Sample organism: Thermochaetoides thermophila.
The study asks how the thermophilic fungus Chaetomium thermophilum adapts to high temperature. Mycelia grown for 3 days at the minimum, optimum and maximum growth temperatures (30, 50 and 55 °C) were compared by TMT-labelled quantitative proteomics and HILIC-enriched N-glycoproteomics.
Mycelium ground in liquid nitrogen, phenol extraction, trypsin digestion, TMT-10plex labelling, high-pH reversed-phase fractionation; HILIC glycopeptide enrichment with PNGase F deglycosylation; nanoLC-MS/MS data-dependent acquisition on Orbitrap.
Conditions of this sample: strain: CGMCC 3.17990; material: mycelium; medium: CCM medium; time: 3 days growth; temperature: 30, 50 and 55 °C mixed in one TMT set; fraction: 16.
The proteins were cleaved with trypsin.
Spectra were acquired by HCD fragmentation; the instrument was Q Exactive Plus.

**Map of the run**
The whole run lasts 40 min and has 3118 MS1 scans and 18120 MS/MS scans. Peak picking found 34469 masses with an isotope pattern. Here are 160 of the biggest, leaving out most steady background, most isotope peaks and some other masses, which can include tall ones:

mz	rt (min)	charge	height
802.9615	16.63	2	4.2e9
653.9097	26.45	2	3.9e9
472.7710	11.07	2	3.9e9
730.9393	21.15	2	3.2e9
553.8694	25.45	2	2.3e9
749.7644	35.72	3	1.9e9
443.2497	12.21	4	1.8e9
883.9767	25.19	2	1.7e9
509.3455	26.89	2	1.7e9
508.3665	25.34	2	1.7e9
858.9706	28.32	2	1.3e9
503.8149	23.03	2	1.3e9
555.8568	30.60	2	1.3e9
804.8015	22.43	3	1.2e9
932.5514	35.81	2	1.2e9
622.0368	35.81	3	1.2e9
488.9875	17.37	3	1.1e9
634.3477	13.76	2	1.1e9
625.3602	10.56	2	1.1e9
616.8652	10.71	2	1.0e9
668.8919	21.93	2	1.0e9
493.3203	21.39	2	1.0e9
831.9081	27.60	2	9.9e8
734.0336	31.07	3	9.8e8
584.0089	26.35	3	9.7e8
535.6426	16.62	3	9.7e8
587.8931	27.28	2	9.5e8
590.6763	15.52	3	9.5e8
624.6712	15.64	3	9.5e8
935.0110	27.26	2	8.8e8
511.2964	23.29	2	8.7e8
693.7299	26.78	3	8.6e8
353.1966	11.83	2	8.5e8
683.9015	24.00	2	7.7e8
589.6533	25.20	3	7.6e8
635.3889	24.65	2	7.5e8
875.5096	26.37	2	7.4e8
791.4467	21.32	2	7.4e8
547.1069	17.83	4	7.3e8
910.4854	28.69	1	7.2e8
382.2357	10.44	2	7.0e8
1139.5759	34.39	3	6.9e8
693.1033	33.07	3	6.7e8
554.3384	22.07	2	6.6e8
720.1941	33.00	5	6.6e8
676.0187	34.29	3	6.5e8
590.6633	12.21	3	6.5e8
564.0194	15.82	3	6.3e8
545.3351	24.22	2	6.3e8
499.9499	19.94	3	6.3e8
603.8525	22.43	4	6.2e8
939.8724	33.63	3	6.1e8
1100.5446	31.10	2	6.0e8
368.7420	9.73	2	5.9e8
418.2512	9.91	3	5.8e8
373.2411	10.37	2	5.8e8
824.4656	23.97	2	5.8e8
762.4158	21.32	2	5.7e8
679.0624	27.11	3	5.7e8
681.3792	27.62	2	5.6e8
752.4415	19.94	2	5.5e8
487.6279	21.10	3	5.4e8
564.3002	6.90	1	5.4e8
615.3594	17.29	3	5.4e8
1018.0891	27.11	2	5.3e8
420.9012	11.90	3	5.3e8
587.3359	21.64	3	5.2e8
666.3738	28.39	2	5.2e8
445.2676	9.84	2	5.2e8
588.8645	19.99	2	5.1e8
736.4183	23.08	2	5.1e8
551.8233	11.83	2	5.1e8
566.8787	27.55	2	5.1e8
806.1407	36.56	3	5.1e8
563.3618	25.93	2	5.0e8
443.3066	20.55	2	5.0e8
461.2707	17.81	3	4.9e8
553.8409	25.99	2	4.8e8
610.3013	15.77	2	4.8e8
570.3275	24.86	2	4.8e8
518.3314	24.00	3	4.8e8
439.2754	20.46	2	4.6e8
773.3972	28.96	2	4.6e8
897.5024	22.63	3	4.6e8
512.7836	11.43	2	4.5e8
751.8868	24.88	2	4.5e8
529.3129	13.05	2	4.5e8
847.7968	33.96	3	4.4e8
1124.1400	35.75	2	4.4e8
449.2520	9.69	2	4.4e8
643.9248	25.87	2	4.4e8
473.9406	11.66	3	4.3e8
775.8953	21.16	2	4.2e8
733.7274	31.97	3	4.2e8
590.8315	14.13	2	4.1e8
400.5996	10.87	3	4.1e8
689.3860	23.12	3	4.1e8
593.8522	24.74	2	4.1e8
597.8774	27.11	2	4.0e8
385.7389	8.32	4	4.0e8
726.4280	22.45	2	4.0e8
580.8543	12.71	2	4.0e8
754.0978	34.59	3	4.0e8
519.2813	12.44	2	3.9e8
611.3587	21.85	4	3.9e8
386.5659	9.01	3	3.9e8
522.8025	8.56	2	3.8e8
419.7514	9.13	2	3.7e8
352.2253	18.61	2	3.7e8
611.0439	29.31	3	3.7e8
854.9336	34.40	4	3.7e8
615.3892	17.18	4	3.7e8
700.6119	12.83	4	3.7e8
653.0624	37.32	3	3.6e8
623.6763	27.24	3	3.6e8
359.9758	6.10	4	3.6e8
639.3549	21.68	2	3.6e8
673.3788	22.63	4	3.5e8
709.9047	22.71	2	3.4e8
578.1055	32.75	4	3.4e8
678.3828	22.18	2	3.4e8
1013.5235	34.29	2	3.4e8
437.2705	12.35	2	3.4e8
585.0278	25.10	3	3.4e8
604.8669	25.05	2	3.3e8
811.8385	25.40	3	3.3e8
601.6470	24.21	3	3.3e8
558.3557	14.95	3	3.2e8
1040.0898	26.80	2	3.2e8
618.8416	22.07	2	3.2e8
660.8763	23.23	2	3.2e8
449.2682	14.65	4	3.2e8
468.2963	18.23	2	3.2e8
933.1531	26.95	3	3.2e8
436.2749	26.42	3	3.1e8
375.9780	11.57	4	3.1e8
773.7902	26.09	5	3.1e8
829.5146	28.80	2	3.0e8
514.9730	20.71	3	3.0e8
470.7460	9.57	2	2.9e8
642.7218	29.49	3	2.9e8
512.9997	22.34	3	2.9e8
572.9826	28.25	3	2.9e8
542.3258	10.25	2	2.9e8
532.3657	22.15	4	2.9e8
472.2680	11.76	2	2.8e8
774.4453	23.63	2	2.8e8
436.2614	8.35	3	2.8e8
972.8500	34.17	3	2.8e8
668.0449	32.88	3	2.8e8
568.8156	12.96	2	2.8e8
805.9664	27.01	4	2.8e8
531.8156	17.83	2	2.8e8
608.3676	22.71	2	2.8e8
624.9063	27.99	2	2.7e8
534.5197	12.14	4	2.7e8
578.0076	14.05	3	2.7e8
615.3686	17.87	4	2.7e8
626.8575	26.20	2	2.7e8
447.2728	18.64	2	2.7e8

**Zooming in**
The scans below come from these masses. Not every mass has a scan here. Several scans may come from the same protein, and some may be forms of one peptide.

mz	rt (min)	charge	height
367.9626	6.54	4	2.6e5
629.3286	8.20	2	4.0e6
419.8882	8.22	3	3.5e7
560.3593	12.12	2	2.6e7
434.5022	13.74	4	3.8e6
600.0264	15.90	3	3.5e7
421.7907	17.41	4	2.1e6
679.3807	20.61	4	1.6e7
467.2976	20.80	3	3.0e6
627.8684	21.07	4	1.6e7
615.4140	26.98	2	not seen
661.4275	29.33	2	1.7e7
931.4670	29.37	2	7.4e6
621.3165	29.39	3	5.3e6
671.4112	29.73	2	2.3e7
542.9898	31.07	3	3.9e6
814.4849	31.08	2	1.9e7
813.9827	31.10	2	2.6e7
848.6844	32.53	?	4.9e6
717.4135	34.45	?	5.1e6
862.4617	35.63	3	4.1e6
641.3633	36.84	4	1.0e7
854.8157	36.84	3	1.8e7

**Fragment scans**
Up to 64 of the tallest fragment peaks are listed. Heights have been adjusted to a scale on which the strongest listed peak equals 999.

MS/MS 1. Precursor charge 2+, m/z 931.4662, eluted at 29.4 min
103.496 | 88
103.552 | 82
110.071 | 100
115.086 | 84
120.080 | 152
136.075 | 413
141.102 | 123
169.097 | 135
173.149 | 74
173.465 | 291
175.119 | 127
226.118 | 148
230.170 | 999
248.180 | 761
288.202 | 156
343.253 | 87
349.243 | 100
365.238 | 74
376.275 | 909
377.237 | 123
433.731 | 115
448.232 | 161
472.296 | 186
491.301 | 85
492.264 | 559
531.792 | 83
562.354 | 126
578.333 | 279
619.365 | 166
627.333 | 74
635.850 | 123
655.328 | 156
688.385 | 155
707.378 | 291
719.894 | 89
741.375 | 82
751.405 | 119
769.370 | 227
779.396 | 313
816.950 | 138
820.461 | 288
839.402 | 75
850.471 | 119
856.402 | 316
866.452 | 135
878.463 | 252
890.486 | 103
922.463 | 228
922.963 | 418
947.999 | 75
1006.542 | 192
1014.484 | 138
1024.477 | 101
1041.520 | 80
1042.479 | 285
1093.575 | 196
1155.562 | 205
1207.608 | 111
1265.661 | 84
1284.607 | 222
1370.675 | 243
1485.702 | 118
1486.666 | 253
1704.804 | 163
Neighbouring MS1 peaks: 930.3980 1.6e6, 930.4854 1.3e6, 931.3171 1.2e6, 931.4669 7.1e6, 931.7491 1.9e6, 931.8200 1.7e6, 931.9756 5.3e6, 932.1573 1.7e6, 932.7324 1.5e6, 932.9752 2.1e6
Marked peaks: [(120.080, "Imm-F"), (136.075, "Imm-Y"), (230.170, "tag ion"), (349.243, "a1+"), (376.275, "y1+"), (377.237, "b1+"), (491.301, "y2+"), (492.264, "b2+"), (578.333, "y3+"), (627.333, "a3+"), (655.328, "b3+"), (707.378, "y4+"), (741.375, "a4+"), (769.370, "b4+"), (820.461, "y5+"), (856.402, "b5+"), (922.463, "precursor-H2O++"), (922.963, "precursor-NH3++"), (1006.542, "y6+"), (1014.484, "a6+"), (1024.477, "b6-H2O+"), (1042.479, "b6+"), (1093.575, "y7+"), (1155.562, "b7+"), (1207.608, "y8+"), (1284.607, "b8+"), (1370.675, "y9+"), (1485.702, "y10+"), (1486.666, "b10+")]
Peptide candidates:
#1 (tmt)-FDYNSWIESDK(tmt) [0.99]
From: Uncharacterized protein (CTHT_0063550, G0SEF4, Chaetomium thermophilum)

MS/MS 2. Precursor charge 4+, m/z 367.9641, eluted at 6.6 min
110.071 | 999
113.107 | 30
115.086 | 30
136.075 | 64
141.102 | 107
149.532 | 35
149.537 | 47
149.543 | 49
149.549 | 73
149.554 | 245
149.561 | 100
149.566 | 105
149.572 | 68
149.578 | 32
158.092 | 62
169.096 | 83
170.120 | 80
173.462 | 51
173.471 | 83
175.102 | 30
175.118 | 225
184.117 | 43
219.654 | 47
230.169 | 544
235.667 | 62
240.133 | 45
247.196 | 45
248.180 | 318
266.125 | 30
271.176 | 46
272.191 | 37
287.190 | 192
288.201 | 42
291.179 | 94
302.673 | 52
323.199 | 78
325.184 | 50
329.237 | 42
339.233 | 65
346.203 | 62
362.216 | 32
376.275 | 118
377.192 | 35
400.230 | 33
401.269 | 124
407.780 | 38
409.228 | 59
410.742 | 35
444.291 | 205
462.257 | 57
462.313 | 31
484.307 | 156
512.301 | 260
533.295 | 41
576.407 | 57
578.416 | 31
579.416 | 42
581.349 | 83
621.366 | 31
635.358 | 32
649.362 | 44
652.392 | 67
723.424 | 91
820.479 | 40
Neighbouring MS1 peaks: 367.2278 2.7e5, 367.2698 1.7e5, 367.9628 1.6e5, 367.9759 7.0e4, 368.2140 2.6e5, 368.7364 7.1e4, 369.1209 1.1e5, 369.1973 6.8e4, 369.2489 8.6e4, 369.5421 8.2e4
Marked peaks: [(110.071, "Imm-H"), (141.102, "PA-CO internal"), (158.092, "y1-NH3+"), (169.096, "PA internal"), (175.118, "y1+"), (230.169, "tag ion"), (240.133, "PAA internal"), (266.125, "QH internal"), (271.176, "y2-NH3+"), (287.190, "b1+"), (288.201, "y2+"), (291.179, "y5++"), (325.184, "b4++"), (362.216, "y7++"), (377.192, "HPAA internal"), (409.228, "b6++"), (410.742, "y8++"), (444.291, "y4+"), (484.307, "a3+"), (512.301, "b3+"), (581.349, "y5+"), (621.366, "a4+"), (635.358, "y6-NH3+"), (649.362, "b4+"), (652.392, "y6+"), (723.424, "y7+"), (820.479, "y8+")]
Peptide candidates:
#1 (tmt)-GPQHPAAHGVLR [0.99]
From: NADH-ubiquinone oxidoreductase 49 kDa subunit-like protein (CTHT_0057080, G0SCG0, Chaetomium thermophilum)

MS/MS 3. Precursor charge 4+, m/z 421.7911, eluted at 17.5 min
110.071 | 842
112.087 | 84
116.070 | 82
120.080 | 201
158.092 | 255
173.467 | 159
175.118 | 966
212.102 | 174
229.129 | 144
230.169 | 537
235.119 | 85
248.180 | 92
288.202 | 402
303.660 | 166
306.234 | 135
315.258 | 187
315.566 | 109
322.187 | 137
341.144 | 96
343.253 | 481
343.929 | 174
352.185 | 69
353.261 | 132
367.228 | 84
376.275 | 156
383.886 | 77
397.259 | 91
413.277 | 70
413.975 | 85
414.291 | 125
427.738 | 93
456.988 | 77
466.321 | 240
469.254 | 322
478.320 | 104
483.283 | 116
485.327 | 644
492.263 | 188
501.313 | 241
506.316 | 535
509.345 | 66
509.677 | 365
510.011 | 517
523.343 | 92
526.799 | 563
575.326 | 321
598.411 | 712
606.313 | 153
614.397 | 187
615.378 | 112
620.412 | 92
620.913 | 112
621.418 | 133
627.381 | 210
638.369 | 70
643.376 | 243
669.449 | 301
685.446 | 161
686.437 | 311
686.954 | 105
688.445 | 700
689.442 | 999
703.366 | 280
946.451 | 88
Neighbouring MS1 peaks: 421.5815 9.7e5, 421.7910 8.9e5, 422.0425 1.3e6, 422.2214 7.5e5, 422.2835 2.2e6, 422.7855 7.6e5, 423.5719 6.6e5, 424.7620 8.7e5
Marked peaks: [(112.087, "Imm-R-NH3"), (158.092, "y1-NH3+"), (175.118, "y1+"), (230.169, "tag ion"), (288.202, "y2+"), (315.566, "b2+++"), (353.261, "b3+++"), (466.321, "b6+++"), (627.381, "y5+")]
Peptide candidates:
#1 (tmt)-K(tmt)K(tmt)LPLELR [0.90]
From: Uncharacterized protein (CTHT_0000880, G0RYX1, Chaetomium thermophilum)

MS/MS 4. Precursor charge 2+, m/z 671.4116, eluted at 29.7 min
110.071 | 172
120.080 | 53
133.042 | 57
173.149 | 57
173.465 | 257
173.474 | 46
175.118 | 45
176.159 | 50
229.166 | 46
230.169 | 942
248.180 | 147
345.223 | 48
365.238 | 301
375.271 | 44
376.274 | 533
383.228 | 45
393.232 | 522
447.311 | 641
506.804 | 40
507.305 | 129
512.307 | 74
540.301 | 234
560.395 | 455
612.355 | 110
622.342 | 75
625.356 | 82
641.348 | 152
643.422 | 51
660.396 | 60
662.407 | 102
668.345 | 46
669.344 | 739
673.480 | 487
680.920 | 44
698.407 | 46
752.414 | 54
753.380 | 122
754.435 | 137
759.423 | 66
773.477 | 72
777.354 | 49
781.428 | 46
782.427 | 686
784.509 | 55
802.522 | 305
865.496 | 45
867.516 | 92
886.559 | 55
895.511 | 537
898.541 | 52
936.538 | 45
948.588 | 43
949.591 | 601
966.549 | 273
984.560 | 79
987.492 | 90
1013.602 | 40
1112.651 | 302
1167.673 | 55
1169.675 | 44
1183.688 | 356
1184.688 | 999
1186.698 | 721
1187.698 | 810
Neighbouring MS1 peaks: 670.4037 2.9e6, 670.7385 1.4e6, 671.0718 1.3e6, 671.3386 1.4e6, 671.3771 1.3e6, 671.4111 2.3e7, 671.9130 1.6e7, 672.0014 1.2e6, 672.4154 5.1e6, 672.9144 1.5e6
Marked peaks: [(120.080, "Imm-F"), (230.169, "tag ion"), (365.238, "a1+"), (376.274, "y1+"), (393.232, "b1+"), (447.311, "y2+"), (512.307, "a2+"), (540.301, "b2+"), (560.395, "y3+"), (641.348, "a3+"), (662.407, "precursor-H2O++"), (669.344, "b3+"), (673.480, "y4+"), (754.435, "a4+"), (782.427, "b4+"), (784.509, "y5-H2O+"), (802.522, "y5+"), (867.516, "a5+"), (895.511, "b5+"), (949.591, "y6+"), (966.549, "b6+")]
Peptide candidates:
#1 (tmt)-YFELIAK(tmt) [0.99]
From: Uncharacterized protein (CTHT_0063550, G0SEF4, Chaetomium thermophilum)

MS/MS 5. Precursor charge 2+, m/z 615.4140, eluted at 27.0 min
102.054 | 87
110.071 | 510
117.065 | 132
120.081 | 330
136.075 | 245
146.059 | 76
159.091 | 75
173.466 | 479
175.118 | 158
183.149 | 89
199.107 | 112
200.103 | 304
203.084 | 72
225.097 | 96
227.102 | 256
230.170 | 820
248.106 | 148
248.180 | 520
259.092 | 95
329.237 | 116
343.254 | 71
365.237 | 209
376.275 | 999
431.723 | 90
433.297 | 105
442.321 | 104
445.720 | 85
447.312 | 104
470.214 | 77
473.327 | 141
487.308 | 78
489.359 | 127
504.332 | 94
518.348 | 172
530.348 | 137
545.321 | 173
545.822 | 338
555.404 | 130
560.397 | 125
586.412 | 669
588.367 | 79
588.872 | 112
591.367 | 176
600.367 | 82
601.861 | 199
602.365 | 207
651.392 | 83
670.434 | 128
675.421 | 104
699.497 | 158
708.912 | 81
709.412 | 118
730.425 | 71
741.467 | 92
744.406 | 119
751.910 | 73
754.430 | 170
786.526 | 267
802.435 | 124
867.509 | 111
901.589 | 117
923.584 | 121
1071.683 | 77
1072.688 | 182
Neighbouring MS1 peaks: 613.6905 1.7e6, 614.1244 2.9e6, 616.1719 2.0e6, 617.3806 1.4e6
Marked peaks: [(230.170, "tag ion"), (329.237, "b1+"), (376.275, "y1+"), (442.321, "b2+"), (489.359, "y2+"), (555.404, "b3+"), (560.397, "y3+"), (670.434, "b4+"), (675.421, "y4+"), (741.467, "b5+"), (901.589, "y6+")]
Peptide candidates:
#1 (tmt)-VLIDAIK(tmt) [0.99]
From: Condensin complex subunit 3-like protein (CTHT_0070310, G0SHK2, Chaetomium thermophilum)

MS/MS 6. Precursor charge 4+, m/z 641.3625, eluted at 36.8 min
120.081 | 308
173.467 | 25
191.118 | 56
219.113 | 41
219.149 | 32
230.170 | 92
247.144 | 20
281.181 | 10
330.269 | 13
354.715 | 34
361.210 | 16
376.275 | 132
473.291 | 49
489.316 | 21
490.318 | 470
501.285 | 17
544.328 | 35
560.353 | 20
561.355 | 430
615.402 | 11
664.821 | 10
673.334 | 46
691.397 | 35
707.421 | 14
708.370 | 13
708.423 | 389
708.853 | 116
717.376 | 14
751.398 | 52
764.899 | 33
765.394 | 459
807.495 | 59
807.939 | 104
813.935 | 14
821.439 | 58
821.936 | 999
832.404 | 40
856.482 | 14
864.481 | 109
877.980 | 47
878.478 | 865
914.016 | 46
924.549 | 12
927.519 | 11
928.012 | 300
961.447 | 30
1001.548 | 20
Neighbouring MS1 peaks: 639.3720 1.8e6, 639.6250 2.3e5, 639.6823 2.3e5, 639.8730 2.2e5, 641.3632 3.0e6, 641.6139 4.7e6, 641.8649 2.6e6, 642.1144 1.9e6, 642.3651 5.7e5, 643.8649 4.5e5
Marked peaks: [(120.081, "Imm-F"), (191.118, "FA-CO internal"), (219.113, "FA internal"), (219.149, "VF-CO internal"), (230.170, "tag ion"), (247.144, "VF internal"), (281.181, "y3++"), (354.715, "y4++"), (361.210, "b1+"), (376.275, "y1+"), (473.291, "y2-NH3+"), (490.318, "y2+"), (544.328, "y3-NH3+"), (561.355, "y3+"), (664.821, "b9-NH3++"), (673.334, "b9++"), (691.397, "y4-NH3+"), (708.423, "y4+"), (708.853, "b10++"), (717.376, "b4+"), (765.394, "b11++"), (807.495, "y5+"), (821.936, "b12++"), (832.404, "b5+"), (878.478, "b13++"), (928.012, "b14++"), (961.447, "b6+"), (1001.548, "b15++")]
Peptide candidates:
#1 (tmt)-MLNEDELRDALLLVFANK(tmt) [0.99]
From: ADP-ribosylation factor (CTHT_0058060, G0SCQ5, Chaetomium thermophilum)

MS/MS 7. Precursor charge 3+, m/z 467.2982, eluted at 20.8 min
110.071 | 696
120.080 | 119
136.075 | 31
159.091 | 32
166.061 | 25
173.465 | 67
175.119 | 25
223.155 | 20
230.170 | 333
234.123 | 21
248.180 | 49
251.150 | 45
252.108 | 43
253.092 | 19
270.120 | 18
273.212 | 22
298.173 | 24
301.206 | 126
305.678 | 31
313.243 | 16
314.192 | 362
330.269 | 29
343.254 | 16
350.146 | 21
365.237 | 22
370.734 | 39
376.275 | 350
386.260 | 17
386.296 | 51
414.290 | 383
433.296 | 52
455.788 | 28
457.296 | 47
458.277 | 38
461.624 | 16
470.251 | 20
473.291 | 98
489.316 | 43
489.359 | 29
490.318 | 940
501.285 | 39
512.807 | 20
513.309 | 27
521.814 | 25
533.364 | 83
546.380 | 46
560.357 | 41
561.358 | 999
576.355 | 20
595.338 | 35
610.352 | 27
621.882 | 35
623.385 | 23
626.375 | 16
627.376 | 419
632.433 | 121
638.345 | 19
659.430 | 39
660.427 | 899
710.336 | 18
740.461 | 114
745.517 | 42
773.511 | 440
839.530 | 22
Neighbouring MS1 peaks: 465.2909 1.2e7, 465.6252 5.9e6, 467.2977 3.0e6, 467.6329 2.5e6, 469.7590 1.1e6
Marked peaks: [(110.071, "Imm-H"), (120.080, "Imm-F"), (223.155, "LH-CO internal"), (230.170, "tag ion"), (251.150, "LH internal"), (252.108, "HN internal"), (273.212, "a1+"), (301.206, "b1+"), (305.678, "y3-NH3++"), (314.192, "y3++"), (370.734, "y4++"), (376.275, "y1+"), (386.296, "a2+"), (414.290, "b2+"), (455.788, "b6++"), (461.624, "precursor-NH3+++"), (473.291, "y2-NH3+"), (490.318, "y2+"), (512.807, "b7++"), (533.364, "a3+"), (561.358, "b3+"), (610.352, "y3-NH3+"), (627.376, "y3+"), (632.433, "a4+"), (660.427, "b4+"), (740.461, "y4+"), (745.517, "a5+"), (773.511, "b5+"), (839.530, "y5+")]
Peptide candidates:
#1 (tmt)-AIFVLHNK(tmt) [0.99]
From: Xanthine phosphoribosyltransferase-like protein (CTHT_0044900, G0S983, Chaetomium thermophilum)

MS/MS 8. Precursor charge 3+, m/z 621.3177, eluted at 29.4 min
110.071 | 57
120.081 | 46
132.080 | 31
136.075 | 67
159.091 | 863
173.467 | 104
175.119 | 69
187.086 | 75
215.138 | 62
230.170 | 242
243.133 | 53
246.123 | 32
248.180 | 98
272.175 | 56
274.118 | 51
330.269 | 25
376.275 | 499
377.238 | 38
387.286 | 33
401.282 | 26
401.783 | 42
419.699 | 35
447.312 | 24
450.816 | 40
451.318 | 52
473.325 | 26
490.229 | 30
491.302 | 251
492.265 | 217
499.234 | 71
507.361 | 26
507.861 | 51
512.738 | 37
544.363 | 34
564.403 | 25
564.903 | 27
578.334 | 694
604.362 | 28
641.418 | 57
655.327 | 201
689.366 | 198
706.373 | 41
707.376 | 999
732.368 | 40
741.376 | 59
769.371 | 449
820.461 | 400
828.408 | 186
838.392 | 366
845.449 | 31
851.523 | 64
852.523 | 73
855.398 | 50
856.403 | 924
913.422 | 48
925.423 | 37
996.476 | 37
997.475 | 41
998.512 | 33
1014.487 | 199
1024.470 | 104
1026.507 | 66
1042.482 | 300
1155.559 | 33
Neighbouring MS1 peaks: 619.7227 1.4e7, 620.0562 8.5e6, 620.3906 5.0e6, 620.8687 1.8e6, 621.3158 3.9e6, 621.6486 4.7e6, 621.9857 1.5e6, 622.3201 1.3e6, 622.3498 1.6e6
Same neutral mass as scan 1, at another charge and at about the same time. Recurring here: scan 1's b5+, b6+, b7+, y1+, y2+, y3+, y4+ and y5+.
Marked peaks: [(120.081, "Imm-F"), (136.075, "Imm-Y"), (159.091, "Imm-W"), (215.138, "IE-CO internal"), (230.170, "tag ion"), (243.133, "IE internal"), (246.123, "SW-CO internal"), (274.118, "SW internal"), (376.275, "y1+"), (377.238, "b1+"), (491.302, "y2+"), (492.265, "b2+"), (578.334, "y3+"), (655.327, "b3+"), (689.366, "y4-H2O+"), (707.376, "y4+"), (741.376, "a4+"), (769.371, "b4+"), (820.461, "y5+"), (828.408, "a5+"), (838.392, "b5-H2O+"), (856.403, "b5+"), (1014.487, "a6+"), (1024.470, "b6-H2O+"), (1042.482, "b6+"), (1155.559, "b7+")]
Peptide candidates:
#1 (tmt)-FDYNSWIESDK(tmt) [0.99]
From: Uncharacterized protein (CTHT_0063550, G0SEF4, Chaetomium thermophilum)

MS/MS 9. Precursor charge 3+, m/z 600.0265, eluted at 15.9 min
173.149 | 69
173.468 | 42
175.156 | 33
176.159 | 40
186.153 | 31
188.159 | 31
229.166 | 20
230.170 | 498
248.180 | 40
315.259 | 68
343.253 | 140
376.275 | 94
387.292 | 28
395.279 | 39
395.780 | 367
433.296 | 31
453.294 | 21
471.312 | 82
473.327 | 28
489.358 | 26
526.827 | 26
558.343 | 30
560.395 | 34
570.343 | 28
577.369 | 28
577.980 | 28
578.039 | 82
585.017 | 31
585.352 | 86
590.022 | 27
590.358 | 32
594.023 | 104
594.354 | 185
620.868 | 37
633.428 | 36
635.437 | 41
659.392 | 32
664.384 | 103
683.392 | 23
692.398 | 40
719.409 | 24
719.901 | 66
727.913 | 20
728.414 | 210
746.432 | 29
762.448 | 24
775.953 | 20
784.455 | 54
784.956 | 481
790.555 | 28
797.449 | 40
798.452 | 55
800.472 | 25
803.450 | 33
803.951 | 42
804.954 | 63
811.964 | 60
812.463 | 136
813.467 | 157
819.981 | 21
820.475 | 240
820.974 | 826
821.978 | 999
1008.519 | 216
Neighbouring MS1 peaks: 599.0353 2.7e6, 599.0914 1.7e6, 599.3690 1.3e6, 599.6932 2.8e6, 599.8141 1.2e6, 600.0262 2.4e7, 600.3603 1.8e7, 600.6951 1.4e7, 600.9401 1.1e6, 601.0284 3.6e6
Marked peaks: [(230.170, "tag ion"), (315.259, "a1+"), (343.253, "b1+"), (376.275, "y1+"), (453.294, "y3++"), (471.312, "b2+"), (526.827, "y4++"), (558.343, "b3+"), (570.343, "y5++"), (594.023, "precursor-H2O+++"), (594.354, "precursor-NH3+++"), (620.868, "y6++"), (659.392, "b4+"), (664.384, "y7++"), (719.409, "y8-H2O++"), (719.901, "y8-NH3++"), (728.414, "y8++")]
Peptide candidates:
#1 (tmt)-LQSTSFD(cam)K(tmt)K(tmt) [0.75]
From: Translationally-controlled tumor protein homolog (CTHT_0070020, G0SHH3, Chaetomium thermophilum), if the peptide is right

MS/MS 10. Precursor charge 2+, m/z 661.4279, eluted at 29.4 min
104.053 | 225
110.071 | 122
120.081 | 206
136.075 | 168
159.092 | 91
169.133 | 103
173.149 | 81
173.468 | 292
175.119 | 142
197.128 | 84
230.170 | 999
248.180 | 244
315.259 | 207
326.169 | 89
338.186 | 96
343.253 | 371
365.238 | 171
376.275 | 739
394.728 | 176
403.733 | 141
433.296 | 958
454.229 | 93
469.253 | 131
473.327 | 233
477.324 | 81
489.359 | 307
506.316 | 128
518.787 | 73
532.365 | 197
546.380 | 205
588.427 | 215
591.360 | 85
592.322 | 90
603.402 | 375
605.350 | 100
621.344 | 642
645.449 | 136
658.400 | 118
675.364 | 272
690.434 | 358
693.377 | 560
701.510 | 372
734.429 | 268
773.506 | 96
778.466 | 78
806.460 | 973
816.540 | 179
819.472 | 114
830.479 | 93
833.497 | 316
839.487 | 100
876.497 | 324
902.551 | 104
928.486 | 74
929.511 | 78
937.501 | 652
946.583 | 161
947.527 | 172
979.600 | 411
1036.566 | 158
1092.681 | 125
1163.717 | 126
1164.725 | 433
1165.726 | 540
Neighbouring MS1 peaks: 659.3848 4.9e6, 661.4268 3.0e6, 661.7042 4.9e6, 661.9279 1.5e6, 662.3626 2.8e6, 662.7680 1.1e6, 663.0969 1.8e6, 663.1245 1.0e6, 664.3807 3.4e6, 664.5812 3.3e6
Marked peaks: [(136.075, "Imm-Y"), (230.170, "tag ion"), (315.259, "a1+"), (343.253, "b1+"), (376.275, "y1+"), (489.359, "y2+"), (506.316, "b2+"), (588.427, "y3+"), (621.344, "b3+"), (701.510, "y4+"), (734.429, "b4+"), (816.540, "y5+"), (833.497, "b5+"), (946.583, "b6+"), (979.600, "y6+")]
Peptide candidates:
#1 (tmt)-LYDIVIK(tmt) [0.99]
From: Uncharacterized protein (CTHT_0000880, G0RYX1, Chaetomium thermophilum)

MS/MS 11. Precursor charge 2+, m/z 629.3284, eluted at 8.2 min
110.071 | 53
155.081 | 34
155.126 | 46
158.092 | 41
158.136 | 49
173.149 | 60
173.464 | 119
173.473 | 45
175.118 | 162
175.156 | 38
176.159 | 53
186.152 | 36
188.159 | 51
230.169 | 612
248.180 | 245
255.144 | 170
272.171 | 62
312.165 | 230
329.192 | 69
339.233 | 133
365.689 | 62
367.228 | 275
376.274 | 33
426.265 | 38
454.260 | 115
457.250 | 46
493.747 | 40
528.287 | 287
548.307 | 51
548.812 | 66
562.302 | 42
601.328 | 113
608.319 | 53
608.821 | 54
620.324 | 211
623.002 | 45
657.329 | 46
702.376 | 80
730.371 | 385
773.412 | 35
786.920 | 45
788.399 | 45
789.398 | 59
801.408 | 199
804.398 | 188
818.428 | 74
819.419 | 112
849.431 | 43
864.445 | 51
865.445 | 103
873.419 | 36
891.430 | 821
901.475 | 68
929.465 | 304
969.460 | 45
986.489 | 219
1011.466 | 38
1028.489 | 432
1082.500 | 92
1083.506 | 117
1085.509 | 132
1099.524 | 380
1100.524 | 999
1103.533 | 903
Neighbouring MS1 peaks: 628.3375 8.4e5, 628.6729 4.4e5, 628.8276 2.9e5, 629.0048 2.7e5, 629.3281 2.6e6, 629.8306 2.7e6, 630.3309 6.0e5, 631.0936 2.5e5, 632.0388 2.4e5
Marked peaks: [(110.071, "Imm-H"), (155.081, "GP internal"), (158.092, "y1-NH3+"), (175.118, "y1+"), (230.169, "tag ion"), (255.144, "y2-NH3+"), (272.171, "y2+"), (312.165, "y3-NH3+"), (329.192, "y3+"), (339.233, "a1+"), (365.689, "b4++"), (367.228, "b1+"), (426.265, "a2+"), (454.260, "b2+"), (457.250, "y4+"), (493.747, "b7++"), (528.287, "y5+"), (601.328, "b3+"), (620.324, "precursor-H2O++"), (657.329, "y6+"), (702.376, "a4+"), (730.371, "b4+"), (773.412, "a5+"), (801.408, "b5+"), (804.398, "y7+"), (873.419, "y8-H2O+"), (891.430, "y8+"), (901.475, "a6+"), (929.465, "b6+"), (969.460, "b7-NH3+"), (986.489, "b7+")]
Peptide candidates:
#1 (tmt)-HSFEAQGPR [0.99]
From: Uncharacterized protein (CTHT_0063550, G0SEF4, Chaetomium thermophilum)

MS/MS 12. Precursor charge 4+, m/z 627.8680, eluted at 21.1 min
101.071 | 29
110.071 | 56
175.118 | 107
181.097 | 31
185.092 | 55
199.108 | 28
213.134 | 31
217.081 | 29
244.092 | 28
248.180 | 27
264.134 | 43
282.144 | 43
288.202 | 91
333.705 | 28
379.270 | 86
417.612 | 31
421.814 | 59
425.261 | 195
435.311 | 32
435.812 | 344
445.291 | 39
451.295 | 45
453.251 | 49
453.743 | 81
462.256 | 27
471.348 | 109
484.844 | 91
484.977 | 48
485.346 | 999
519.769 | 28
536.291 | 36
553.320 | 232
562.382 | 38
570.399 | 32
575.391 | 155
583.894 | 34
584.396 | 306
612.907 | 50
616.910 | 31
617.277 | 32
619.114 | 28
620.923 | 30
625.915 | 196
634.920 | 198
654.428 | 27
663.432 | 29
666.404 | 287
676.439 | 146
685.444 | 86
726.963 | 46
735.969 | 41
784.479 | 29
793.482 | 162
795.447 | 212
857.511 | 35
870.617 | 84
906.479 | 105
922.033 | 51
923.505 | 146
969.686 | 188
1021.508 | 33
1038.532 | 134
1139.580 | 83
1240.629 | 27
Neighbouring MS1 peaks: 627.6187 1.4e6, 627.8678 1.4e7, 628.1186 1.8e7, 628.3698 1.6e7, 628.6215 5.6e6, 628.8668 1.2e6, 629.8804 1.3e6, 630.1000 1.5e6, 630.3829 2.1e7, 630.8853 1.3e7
Marked peaks: [(101.071, "Imm-Q"), (110.071, "Imm-H"), (175.118, "y1+"), (181.097, "PT-H2O internal"), (199.108, "PT internal"), (213.134, "y3++"), (217.081, "TD internal"), (244.092, "DQ internal"), (288.202, "y2+"), (333.705, "y5++"), (379.270, "b3++"), (425.261, "y3+"), (435.812, "b4++"), (453.251, "y7-H2O++"), (453.743, "y7-NH3++"), (462.256, "y7++"), (485.346, "b5++"), (519.769, "y8++"), (536.291, "y4-NH3+"), (553.320, "y4+"), (575.391, "b7-H2O++"), (584.396, "b7++"), (617.277, "PTTTTD internal"), (625.915, "b8-H2O++"), (634.920, "b8++"), (666.404, "y5+"), (676.439, "b9-H2O++"), (685.444, "b9++"), (726.963, "b10-H2O++"), (735.969, "b10++"), (784.479, "b11-H2O++"), (793.482, "b11++"), (795.447, "y6+"), (857.511, "b12++"), (870.617, "b4+"), (906.479, "y7-NH3+"), (922.033, "b13++"), (923.505, "y7+"), (969.686, "b5+"), (1021.508, "y8-NH3+"), (1038.532, "y8+"), (1139.580, "y9+"), (1240.629, "y10+")]
Peptide candidates:
#1 (tmt)-K(tmt)GLLVPTTTTDQELQHLR [0.99]
From: Eukaryotic translation initiation factor 6 (TIF6, G0S683, Chaetomium thermophilum)

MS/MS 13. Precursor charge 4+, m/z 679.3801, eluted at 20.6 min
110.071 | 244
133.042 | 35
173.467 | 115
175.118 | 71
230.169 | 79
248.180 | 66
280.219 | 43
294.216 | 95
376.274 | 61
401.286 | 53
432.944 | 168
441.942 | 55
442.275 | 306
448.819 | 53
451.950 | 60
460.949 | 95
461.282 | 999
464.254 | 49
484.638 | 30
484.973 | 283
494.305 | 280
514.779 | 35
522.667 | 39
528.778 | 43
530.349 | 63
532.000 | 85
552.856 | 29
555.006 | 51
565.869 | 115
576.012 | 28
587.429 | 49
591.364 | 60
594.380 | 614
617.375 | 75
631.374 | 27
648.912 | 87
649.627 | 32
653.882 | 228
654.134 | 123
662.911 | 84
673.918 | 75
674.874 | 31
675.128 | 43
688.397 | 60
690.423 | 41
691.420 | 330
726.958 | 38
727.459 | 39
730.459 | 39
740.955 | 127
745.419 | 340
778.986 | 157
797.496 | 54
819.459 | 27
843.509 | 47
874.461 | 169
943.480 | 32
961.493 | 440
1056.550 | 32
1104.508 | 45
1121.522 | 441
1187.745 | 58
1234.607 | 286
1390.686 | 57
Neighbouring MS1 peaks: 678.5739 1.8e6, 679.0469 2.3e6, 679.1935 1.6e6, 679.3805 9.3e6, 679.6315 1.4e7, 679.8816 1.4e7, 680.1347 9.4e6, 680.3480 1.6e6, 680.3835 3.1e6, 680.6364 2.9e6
Marked peaks: [(110.071, "Imm-H"), (133.042, "Imm-C(cam)"), (175.118, "y1+"), (230.169, "tag ion"), (294.216, "b1++"), (401.286, "y3+"), (442.275, "b8+++"), (448.819, "b4++"), (461.282, "b9+++"), (494.305, "b10+++"), (530.349, "b5++"), (532.000, "b11+++"), (565.869, "b6++"), (587.429, "b1+"), (594.380, "b7++"), (631.374, "y5+"), (662.911, "b8++"), (674.874, "precursor-H2O++++"), (675.128, "precursor-NH3++++"), (688.397, "y6+"), (691.420, "b9++"), (740.955, "b10++"), (745.419, "y7+"), (797.496, "b11++"), (874.461, "y8+"), (943.480, "y9-H2O+"), (961.493, "y9+"), (1121.522, "y10+"), (1187.745, "b7+"), (1234.607, "y11+"), (1390.686, "y13+")]
Peptide candidates:
#1 (tmt)-K(tmt)PVIYAGHGVIC(cam)SEGGTELLR [0.99]
From: Acetolactate synthase (CTHT_0031330, G0S4K5, Chaetomium thermophilum)

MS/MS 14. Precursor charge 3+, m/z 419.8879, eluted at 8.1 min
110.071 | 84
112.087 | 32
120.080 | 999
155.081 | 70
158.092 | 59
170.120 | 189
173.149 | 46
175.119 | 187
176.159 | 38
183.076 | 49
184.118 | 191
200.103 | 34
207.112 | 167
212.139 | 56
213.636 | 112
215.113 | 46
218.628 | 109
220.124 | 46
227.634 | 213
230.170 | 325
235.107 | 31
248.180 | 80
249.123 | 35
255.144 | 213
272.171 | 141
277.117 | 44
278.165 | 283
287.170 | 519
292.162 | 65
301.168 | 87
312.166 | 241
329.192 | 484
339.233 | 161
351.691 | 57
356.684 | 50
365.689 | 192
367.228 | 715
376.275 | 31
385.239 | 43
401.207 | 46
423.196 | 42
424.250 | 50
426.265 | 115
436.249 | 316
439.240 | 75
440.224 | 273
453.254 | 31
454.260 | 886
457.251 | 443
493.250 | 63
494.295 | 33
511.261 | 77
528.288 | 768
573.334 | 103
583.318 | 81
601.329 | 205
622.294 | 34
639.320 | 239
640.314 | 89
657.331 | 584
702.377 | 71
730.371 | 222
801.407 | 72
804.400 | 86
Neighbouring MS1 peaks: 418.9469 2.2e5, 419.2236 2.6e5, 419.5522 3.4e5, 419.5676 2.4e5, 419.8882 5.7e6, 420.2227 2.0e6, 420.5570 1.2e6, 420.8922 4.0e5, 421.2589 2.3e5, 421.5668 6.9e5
The same neutral mass as scan 11, at another charge and at about the same time. Shared peaks include scan 11's b5+, y1+, y2+, y3+, y4+, y5+, y6+ and y7+.
Marked peaks: [(110.071, "Imm-H"), (112.087, "Imm-R-NH3"), (120.080, "Imm-F"), (155.081, "GP internal"), (158.092, "y1-NH3+"), (175.119, "y1+"), (184.118, "b1++"), (200.103, "AQ internal"), (207.112, "SF-CO internal"), (218.628, "b2-H2O++"), (227.634, "b2++"), (230.170, "tag ion"), (235.107, "SF internal"), (249.123, "FE-CO internal"), (255.144, "y2-NH3+"), (272.171, "y2+"), (277.117, "FE internal"), (292.162, "b3-H2O++"), (301.168, "b3++"), (312.166, "y3-NH3+"), (329.192, "y3+"), (339.233, "a1+"), (356.684, "b4-H2O++"), (365.689, "b4++"), (367.228, "b1+"), (401.207, "b5++"), (426.265, "a2+"), (436.249, "b2-H2O+"), (439.240, "y4-H2O+"), (440.224, "y4-NH3+"), (454.260, "b2+"), (457.251, "y4+"), (511.261, "y5-NH3+"), (528.288, "y5+"), (573.334, "a3+"), (583.318, "b3-H2O+"), (601.329, "b3+"), (639.320, "y6-H2O+"), (657.331, "y6+"), (702.377, "a4+"), (730.371, "b4+"), (801.407, "b5+"), (804.400, "y7+")]
Peptide candidates:
#1 (tmt)-HSFEAQGPR [0.99]
From: Uncharacterized protein (CTHT_0063550, G0SEF4, Chaetomium thermophilum)

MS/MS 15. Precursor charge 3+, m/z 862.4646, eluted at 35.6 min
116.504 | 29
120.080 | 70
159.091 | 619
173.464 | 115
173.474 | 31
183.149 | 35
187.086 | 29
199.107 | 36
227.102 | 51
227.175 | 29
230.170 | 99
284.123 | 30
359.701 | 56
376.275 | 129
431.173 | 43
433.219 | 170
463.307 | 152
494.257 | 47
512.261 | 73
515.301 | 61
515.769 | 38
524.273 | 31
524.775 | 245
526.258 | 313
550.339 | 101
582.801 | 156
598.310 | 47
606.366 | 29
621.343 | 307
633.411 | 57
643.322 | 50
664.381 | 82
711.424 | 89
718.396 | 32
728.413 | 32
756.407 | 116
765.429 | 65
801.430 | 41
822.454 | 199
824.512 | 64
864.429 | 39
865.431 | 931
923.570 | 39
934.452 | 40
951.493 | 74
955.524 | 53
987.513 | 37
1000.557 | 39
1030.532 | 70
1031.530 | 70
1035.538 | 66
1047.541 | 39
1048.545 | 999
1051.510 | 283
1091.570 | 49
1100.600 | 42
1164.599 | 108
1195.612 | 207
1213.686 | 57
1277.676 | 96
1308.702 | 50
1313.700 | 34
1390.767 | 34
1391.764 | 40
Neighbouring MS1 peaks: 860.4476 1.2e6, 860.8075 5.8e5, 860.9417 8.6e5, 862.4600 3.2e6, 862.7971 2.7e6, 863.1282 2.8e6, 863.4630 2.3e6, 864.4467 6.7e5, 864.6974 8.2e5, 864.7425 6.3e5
Marked peaks: [(120.080, "Imm-F"), (159.091, "Imm-W"), (199.107, "PE-CO internal"), (227.102, "PE internal"), (227.175, "LL internal"), (230.170, "tag ion"), (284.123, "PEG internal"), (376.275, "y1+"), (431.173, "PM(ox)W internal"), (463.307, "y2+"), (515.769, "y8-H2O++"), (524.775, "y8++"), (550.339, "y3+"), (598.310, "y9++"), (621.343, "b3+"), (664.381, "y4+"), (718.396, "b4+"), (765.429, "y5+"), (801.430, "b5-CH4SO+"), (822.454, "y6+"), (865.431, "b5+"), (951.493, "y7+"), (987.513, "b6-CH4SO+"), (1030.532, "y8-H2O+"), (1031.530, "y8-H2O+ M+1"), (1048.545, "y8+"), (1051.510, "b6+"), (1100.600, "b7-CH4SO+"), (1164.599, "b7+"), (1195.612, "y9+"), (1213.686, "b8-CH4SO+"), (1277.676, "b8+"), (1308.702, "y10+"), (1390.767, "b9+"), (1391.764, "b9+ M+1")]
Peptide candidates:
#1 (tmt)-YLDPM(ox)WLLLFPEGTNSSK(tmt) [0.99]
From: Acyltransferase-like protein (CTHT_0068560, G0SH37, Chaetomium thermophilum)

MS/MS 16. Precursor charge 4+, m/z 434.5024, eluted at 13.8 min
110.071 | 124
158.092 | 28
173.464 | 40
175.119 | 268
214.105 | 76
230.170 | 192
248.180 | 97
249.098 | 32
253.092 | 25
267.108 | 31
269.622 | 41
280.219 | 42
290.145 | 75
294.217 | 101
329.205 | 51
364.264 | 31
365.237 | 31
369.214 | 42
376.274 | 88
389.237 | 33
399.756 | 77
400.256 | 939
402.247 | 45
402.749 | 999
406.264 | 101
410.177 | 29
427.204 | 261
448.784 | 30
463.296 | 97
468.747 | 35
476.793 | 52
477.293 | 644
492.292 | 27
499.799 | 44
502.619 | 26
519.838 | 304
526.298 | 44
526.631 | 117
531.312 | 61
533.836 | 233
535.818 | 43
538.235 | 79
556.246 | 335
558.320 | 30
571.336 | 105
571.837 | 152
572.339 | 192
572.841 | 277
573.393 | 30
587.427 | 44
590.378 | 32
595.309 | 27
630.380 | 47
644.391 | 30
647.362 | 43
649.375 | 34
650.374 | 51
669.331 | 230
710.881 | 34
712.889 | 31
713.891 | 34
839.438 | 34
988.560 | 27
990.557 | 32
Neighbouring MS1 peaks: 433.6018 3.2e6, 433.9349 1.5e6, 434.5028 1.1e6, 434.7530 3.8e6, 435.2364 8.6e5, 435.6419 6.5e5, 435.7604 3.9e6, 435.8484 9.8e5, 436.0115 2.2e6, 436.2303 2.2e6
Marked peaks: [(110.071, "Imm-H"), (158.092, "y1-NH3+"), (175.119, "y1+"), (214.105, "y3++"), (230.170, "tag ion"), (249.098, "EH-H2O internal"), (253.092, "HD internal"), (267.108, "EH internal"), (269.622, "y4-H2O++"), (290.145, "y2+"), (294.217, "b1++"), (400.256, "b3++"), (410.177, "y3-NH3+"), (427.204, "y3+"), (448.784, "b4++"), (468.747, "y8++"), (477.293, "b5++"), (533.836, "b6++"), (538.235, "y4-H2O+"), (556.246, "y4+"), (587.427, "b1+"), (590.378, "b7++"), (669.331, "y5+"), (839.438, "y7+")]
Peptide candidates:
#1 (tmt)-K(tmt)PDPGLLEHDR [0.99]
From: Putative pre-mRNA splicing protein (CTHT_0022970, G0S4I7, Chaetomium thermophilum)

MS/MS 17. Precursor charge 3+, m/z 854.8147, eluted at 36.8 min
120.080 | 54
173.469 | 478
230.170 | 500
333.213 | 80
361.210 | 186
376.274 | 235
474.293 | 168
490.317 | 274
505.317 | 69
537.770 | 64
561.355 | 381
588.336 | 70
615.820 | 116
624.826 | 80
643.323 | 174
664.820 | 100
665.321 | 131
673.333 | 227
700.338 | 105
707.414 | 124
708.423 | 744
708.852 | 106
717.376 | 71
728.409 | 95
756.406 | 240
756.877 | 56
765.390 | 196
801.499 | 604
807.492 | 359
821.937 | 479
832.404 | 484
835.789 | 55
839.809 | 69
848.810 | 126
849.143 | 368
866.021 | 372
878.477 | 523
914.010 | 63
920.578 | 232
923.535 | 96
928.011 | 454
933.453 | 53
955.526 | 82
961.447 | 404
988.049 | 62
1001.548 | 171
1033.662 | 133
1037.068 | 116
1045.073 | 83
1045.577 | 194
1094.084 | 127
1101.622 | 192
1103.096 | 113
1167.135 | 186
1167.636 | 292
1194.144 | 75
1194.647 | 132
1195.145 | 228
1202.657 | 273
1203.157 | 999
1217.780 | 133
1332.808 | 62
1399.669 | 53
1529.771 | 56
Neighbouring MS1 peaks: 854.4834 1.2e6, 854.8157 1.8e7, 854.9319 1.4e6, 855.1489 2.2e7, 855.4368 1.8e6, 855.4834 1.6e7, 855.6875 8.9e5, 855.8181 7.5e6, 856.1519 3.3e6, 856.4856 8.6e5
The same neutral mass as scan 6, in a different charge state and at about the same time. The peaks in common include scan 6's b13++, b14++, b15++, y1+, y2+, y3+, y4+ and y5+.
Marked peaks: [(120.080, "Imm-F"), (230.170, "tag ion"), (333.213, "a1+"), (361.210, "b1+"), (376.274, "y1+"), (474.293, "b2+"), (490.317, "y2+"), (561.355, "y3+"), (588.336, "b3+"), (615.820, "b8++"), (664.820, "b9-NH3++"), (665.321, "b9-NH3++ M+1"), (673.333, "b9++"), (700.338, "b10-NH3++"), (708.423, "y4+"), (708.852, "b10++"), (717.376, "b4+"), (756.877, "b11-NH3++"), (765.390, "b11++"), (801.499, "y12++"), (807.492, "y5+"), (821.937, "b12++"), (832.404, "b5+"), (848.810, "precursor-H2O+++"), (849.143, "precursor-NH3+++"), (866.021, "y13++"), (878.477, "b13++"), (920.578, "y6+"), (923.535, "y14++"), (928.011, "b14++"), (933.453, "a6+"), (961.447, "b6+"), (988.049, "y15++"), (1001.548, "b15++"), (1033.662, "y7+"), (1037.068, "b16++"), (1045.073, "y16++"), (1045.577, "y16++ M+1"), (1094.084, "b17++"), (1101.622, "y17++"), (1217.780, "y9+"), (1332.808, "y10+"), (1399.669, "b10-NH3+"), (1529.771, "b11+")]
Peptide candidates:
#1 (tmt)-MLNEDELRDALLLVFANK(tmt) [0.99]
From: ADP-ribosylation factor (CTHT_0058060, G0SCQ5, Chaetomium thermophilum)
Likely interfering peptide: (tmt)-DPSNIPWSETGAEYIVESTGVFTTTEK(tmt) (4+, m/z 854.93): y2+ 505.317, b4+ 643.323, y4+ 707.414, b5+ 756.406, y6+ 955.526

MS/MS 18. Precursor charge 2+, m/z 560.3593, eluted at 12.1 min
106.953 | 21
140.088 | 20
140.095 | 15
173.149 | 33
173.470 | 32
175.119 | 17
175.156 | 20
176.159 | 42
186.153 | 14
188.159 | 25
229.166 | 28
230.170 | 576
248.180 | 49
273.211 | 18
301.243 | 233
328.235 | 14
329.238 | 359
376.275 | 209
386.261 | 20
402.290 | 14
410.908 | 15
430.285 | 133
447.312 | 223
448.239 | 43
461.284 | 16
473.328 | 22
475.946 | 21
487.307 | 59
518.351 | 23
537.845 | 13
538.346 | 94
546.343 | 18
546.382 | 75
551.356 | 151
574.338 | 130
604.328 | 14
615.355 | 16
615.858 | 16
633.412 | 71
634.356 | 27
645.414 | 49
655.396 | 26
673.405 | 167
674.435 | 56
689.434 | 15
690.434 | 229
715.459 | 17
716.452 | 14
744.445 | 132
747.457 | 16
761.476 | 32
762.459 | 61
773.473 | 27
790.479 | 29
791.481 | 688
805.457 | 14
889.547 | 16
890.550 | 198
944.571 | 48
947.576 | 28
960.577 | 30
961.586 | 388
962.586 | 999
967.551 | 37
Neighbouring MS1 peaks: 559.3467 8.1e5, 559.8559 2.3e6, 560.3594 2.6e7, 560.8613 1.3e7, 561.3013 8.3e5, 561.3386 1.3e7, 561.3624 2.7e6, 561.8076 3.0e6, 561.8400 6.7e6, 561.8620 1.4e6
Marked peaks: [(230.170, "tag ion"), (301.243, "a1+"), (329.238, "b1+"), (376.275, "y1+"), (402.290, "a2+"), (430.285, "b2+"), (447.312, "y2+"), (487.307, "b3+"), (546.343, "a4+"), (546.382, "y3+"), (551.356, "precursor-H2O++"), (574.338, "b4+"), (633.412, "y4+"), (645.414, "a5+"), (655.396, "b5-H2O+"), (673.405, "b5+"), (690.434, "y5+"), (716.452, "a6+"), (744.445, "b6+"), (773.473, "y6-H2O+"), (791.481, "y6+")]
Peptide candidates:
#1 (tmt)-VTGSVAK(tmt) [0.99]
From: Acetolactate synthase (CTHT_0031330, G0S4K5, Chaetomium thermophilum)

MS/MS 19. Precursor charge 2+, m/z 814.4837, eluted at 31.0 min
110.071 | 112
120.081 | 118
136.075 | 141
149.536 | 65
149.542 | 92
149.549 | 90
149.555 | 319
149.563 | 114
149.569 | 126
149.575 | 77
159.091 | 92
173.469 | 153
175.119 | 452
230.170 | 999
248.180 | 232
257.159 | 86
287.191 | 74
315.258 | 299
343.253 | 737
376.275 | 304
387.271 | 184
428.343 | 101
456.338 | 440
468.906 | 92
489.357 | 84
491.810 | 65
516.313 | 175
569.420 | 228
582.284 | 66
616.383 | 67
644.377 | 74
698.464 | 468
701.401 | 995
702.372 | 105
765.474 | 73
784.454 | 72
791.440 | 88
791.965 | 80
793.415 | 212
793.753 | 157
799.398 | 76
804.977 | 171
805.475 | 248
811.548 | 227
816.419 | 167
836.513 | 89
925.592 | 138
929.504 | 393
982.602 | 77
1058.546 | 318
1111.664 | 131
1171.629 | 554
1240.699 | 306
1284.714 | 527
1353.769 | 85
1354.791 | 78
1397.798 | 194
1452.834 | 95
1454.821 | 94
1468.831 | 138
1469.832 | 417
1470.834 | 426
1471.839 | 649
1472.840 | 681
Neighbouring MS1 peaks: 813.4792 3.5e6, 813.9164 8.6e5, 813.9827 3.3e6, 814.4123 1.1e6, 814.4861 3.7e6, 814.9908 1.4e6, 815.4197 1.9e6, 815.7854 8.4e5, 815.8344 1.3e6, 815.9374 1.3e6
Marked peaks: [(175.119, "y1+"), (230.170, "tag ion"), (257.159, "y2-NH3+"), (315.258, "a1+"), (343.253, "b1+"), (387.271, "y3+"), (428.343, "a2+"), (456.338, "b2+"), (516.313, "y4+"), (569.420, "b3+"), (698.464, "b4+"), (702.372, "y6+"), (799.398, "y7-NH3+"), (804.977, "precursor-H2O++"), (805.475, "precursor-NH3++"), (811.548, "b5+"), (816.419, "y7+"), (925.592, "b6+"), (929.504, "y8+"), (1058.546, "y9+"), (1171.629, "y10+"), (1240.699, "b9+"), (1284.714, "y11+"), (1353.769, "b10+")]
Peptide candidates:
#1 (tmt)-LILELNGEEIVR with an M+1 precursor [0.99]
From: NADH-ubiquinone oxidoreductase 49 kDa subunit-like protein (CTHT_0057080, G0SCG0, Chaetomium thermophilum)

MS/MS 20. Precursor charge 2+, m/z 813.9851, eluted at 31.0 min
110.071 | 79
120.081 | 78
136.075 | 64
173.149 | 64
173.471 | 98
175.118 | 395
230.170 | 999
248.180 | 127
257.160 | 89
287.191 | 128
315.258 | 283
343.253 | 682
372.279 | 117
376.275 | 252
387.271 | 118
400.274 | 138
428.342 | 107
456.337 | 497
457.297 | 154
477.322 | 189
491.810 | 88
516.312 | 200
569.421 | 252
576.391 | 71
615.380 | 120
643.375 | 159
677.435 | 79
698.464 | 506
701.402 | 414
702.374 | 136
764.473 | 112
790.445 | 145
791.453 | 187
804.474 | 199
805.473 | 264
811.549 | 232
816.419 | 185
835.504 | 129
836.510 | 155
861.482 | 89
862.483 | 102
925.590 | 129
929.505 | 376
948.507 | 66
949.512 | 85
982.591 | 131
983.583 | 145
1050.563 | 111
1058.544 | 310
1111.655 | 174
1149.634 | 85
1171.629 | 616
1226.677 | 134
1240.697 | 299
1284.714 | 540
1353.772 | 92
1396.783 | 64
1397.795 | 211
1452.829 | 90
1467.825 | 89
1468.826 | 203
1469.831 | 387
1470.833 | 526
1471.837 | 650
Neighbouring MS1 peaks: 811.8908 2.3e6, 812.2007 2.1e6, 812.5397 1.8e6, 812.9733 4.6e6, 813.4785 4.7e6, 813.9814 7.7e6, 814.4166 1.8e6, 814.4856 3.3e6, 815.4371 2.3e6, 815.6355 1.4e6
Marked peaks: [(175.118, "y1+"), (230.170, "tag ion"), (257.160, "y2-NH3+"), (315.258, "a1+"), (343.253, "b1+"), (387.271, "y3+"), (428.342, "a2+"), (456.337, "b2+"), (516.312, "y4+"), (569.421, "b3+"), (698.464, "b4+"), (702.374, "y6+"), (805.473, "precursor-NH3++"), (811.549, "b5+"), (816.419, "y7+"), (925.590, "b6+"), (929.505, "y8+"), (1058.544, "y9+"), (1111.655, "b8+"), (1171.629, "y10+"), (1240.697, "b9+"), (1284.714, "y11+"), (1353.772, "b10+")]
Peptide candidates:
#1 (tmt)-LILELNGEEIVR [0.99]
From: NADH-ubiquinone oxidoreductase 49 kDa subunit-like protein (CTHT_0057080, G0SCG0, Chaetomium thermophilum)

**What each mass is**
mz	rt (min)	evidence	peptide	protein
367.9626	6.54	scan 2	(tmt)-GPQHPAAHGVLR	NADH-ubiquinone oxidoreductase 49 kDa subunit-like protein (G0SCG0)
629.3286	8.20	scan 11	(tmt)-HSFEAQGPR	Uncharacterized protein (G0SEF4)
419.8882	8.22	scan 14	(tmt)-HSFEAQGPR	Uncharacterized protein (G0SEF4)
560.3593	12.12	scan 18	(tmt)-VTGSVAK(tmt)	Acetolactate synthase (G0S4K5)
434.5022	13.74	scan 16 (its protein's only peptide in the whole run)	(tmt)-K(tmt)PDPGLLEHDR	Putative pre-mRNA splicing protein (G0S4I7) (rests on one peptide)
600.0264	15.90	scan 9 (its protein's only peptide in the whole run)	(tmt)-LQSTSFD(cam)K(tmt)K(tmt) (uncertain)	Translationally-controlled tumor protein homolog (G0SHH3), if the peptide is right (rests on one peptide)
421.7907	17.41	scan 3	(tmt)-K(tmt)K(tmt)LPLELR	Uncharacterized protein (G0RYX1)
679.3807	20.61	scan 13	(tmt)-K(tmt)PVIYAGHGVIC(cam)SEGGTELLR	Acetolactate synthase (G0S4K5)
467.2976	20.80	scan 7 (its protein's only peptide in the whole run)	(tmt)-AIFVLHNK(tmt)	Xanthine phosphoribosyltransferase-like protein (G0S983) (rests on one peptide)
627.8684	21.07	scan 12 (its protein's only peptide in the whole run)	(tmt)-K(tmt)GLLVPTTTTDQELQHLR	TIF6 (rests on one peptide)
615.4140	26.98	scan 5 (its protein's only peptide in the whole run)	(tmt)-VLIDAIK(tmt)	Condensin complex subunit 3-like protein (G0SHK2) (rests on one peptide)
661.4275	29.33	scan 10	(tmt)-LYDIVIK(tmt)	Uncharacterized protein (G0RYX1)
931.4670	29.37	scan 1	(tmt)-FDYNSWIESDK(tmt)	Uncharacterized protein (G0SEF4)
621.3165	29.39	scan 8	(tmt)-FDYNSWIESDK(tmt)	Uncharacterized protein (G0SEF4)
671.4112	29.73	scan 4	(tmt)-YFELIAK(tmt)	Uncharacterized protein (G0SEF4)
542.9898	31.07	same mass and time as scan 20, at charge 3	(tmt)-LILELNGEEIVR	NADH-ubiquinone oxidoreductase 49 kDa subunit-like protein (G0SCG0)
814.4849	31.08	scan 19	(tmt)-LILELNGEEIVR with an M+1 precursor	NADH-ubiquinone oxidoreductase 49 kDa subunit-like protein (G0SCG0)
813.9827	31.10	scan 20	(tmt)-LILELNGEEIVR	NADH-ubiquinone oxidoreductase 49 kDa subunit-like protein (G0SCG0)
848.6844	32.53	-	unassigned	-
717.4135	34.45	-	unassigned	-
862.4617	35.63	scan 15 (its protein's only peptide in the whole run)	(tmt)-YLDPM(ox)WLLLFPEGTNSSK(tmt)	Acyltransferase-like protein (G0SH37) (rests on one peptide)
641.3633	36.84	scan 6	(tmt)-MLNEDELRDALLLVFANK(tmt)	ADP-ribosylation factor (G0SCQ5)
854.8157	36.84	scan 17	(tmt)-MLNEDELRDALLLVFANK(tmt)	ADP-ribosylation factor (G0SCQ5)

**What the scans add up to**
- Scans 1, 4, 8, 11 and 14: 3 peptides of Uncharacterized protein (CTHT_0063550, G0SEF4, Chaetomium thermophilum). These scans cover residues 139-145, 208-216 and 284-294 of its 392 residues.
- Scans 2, 19 and 20: 2 peptides of NADH-ubiquinone oxidoreductase 49 kDa subunit-like protein (CTHT_0057080, G0SCG0, Chaetomium thermophilum). These scans cover residues 121-144 of its 506 residues.
- Scans 3 and 10: 2 peptides of Uncharacterized protein (CTHT_0000880, G0RYX1, Chaetomium thermophilum). These scans cover residues 473-480 and 788-794 of its 887 residues.
- Scans 13 and 18: 2 peptides of Acetolactate synthase (CTHT_0031330, G0S4K5, Chaetomium thermophilum). These scans cover residues 306-326 and 386-392 of its 696 residues.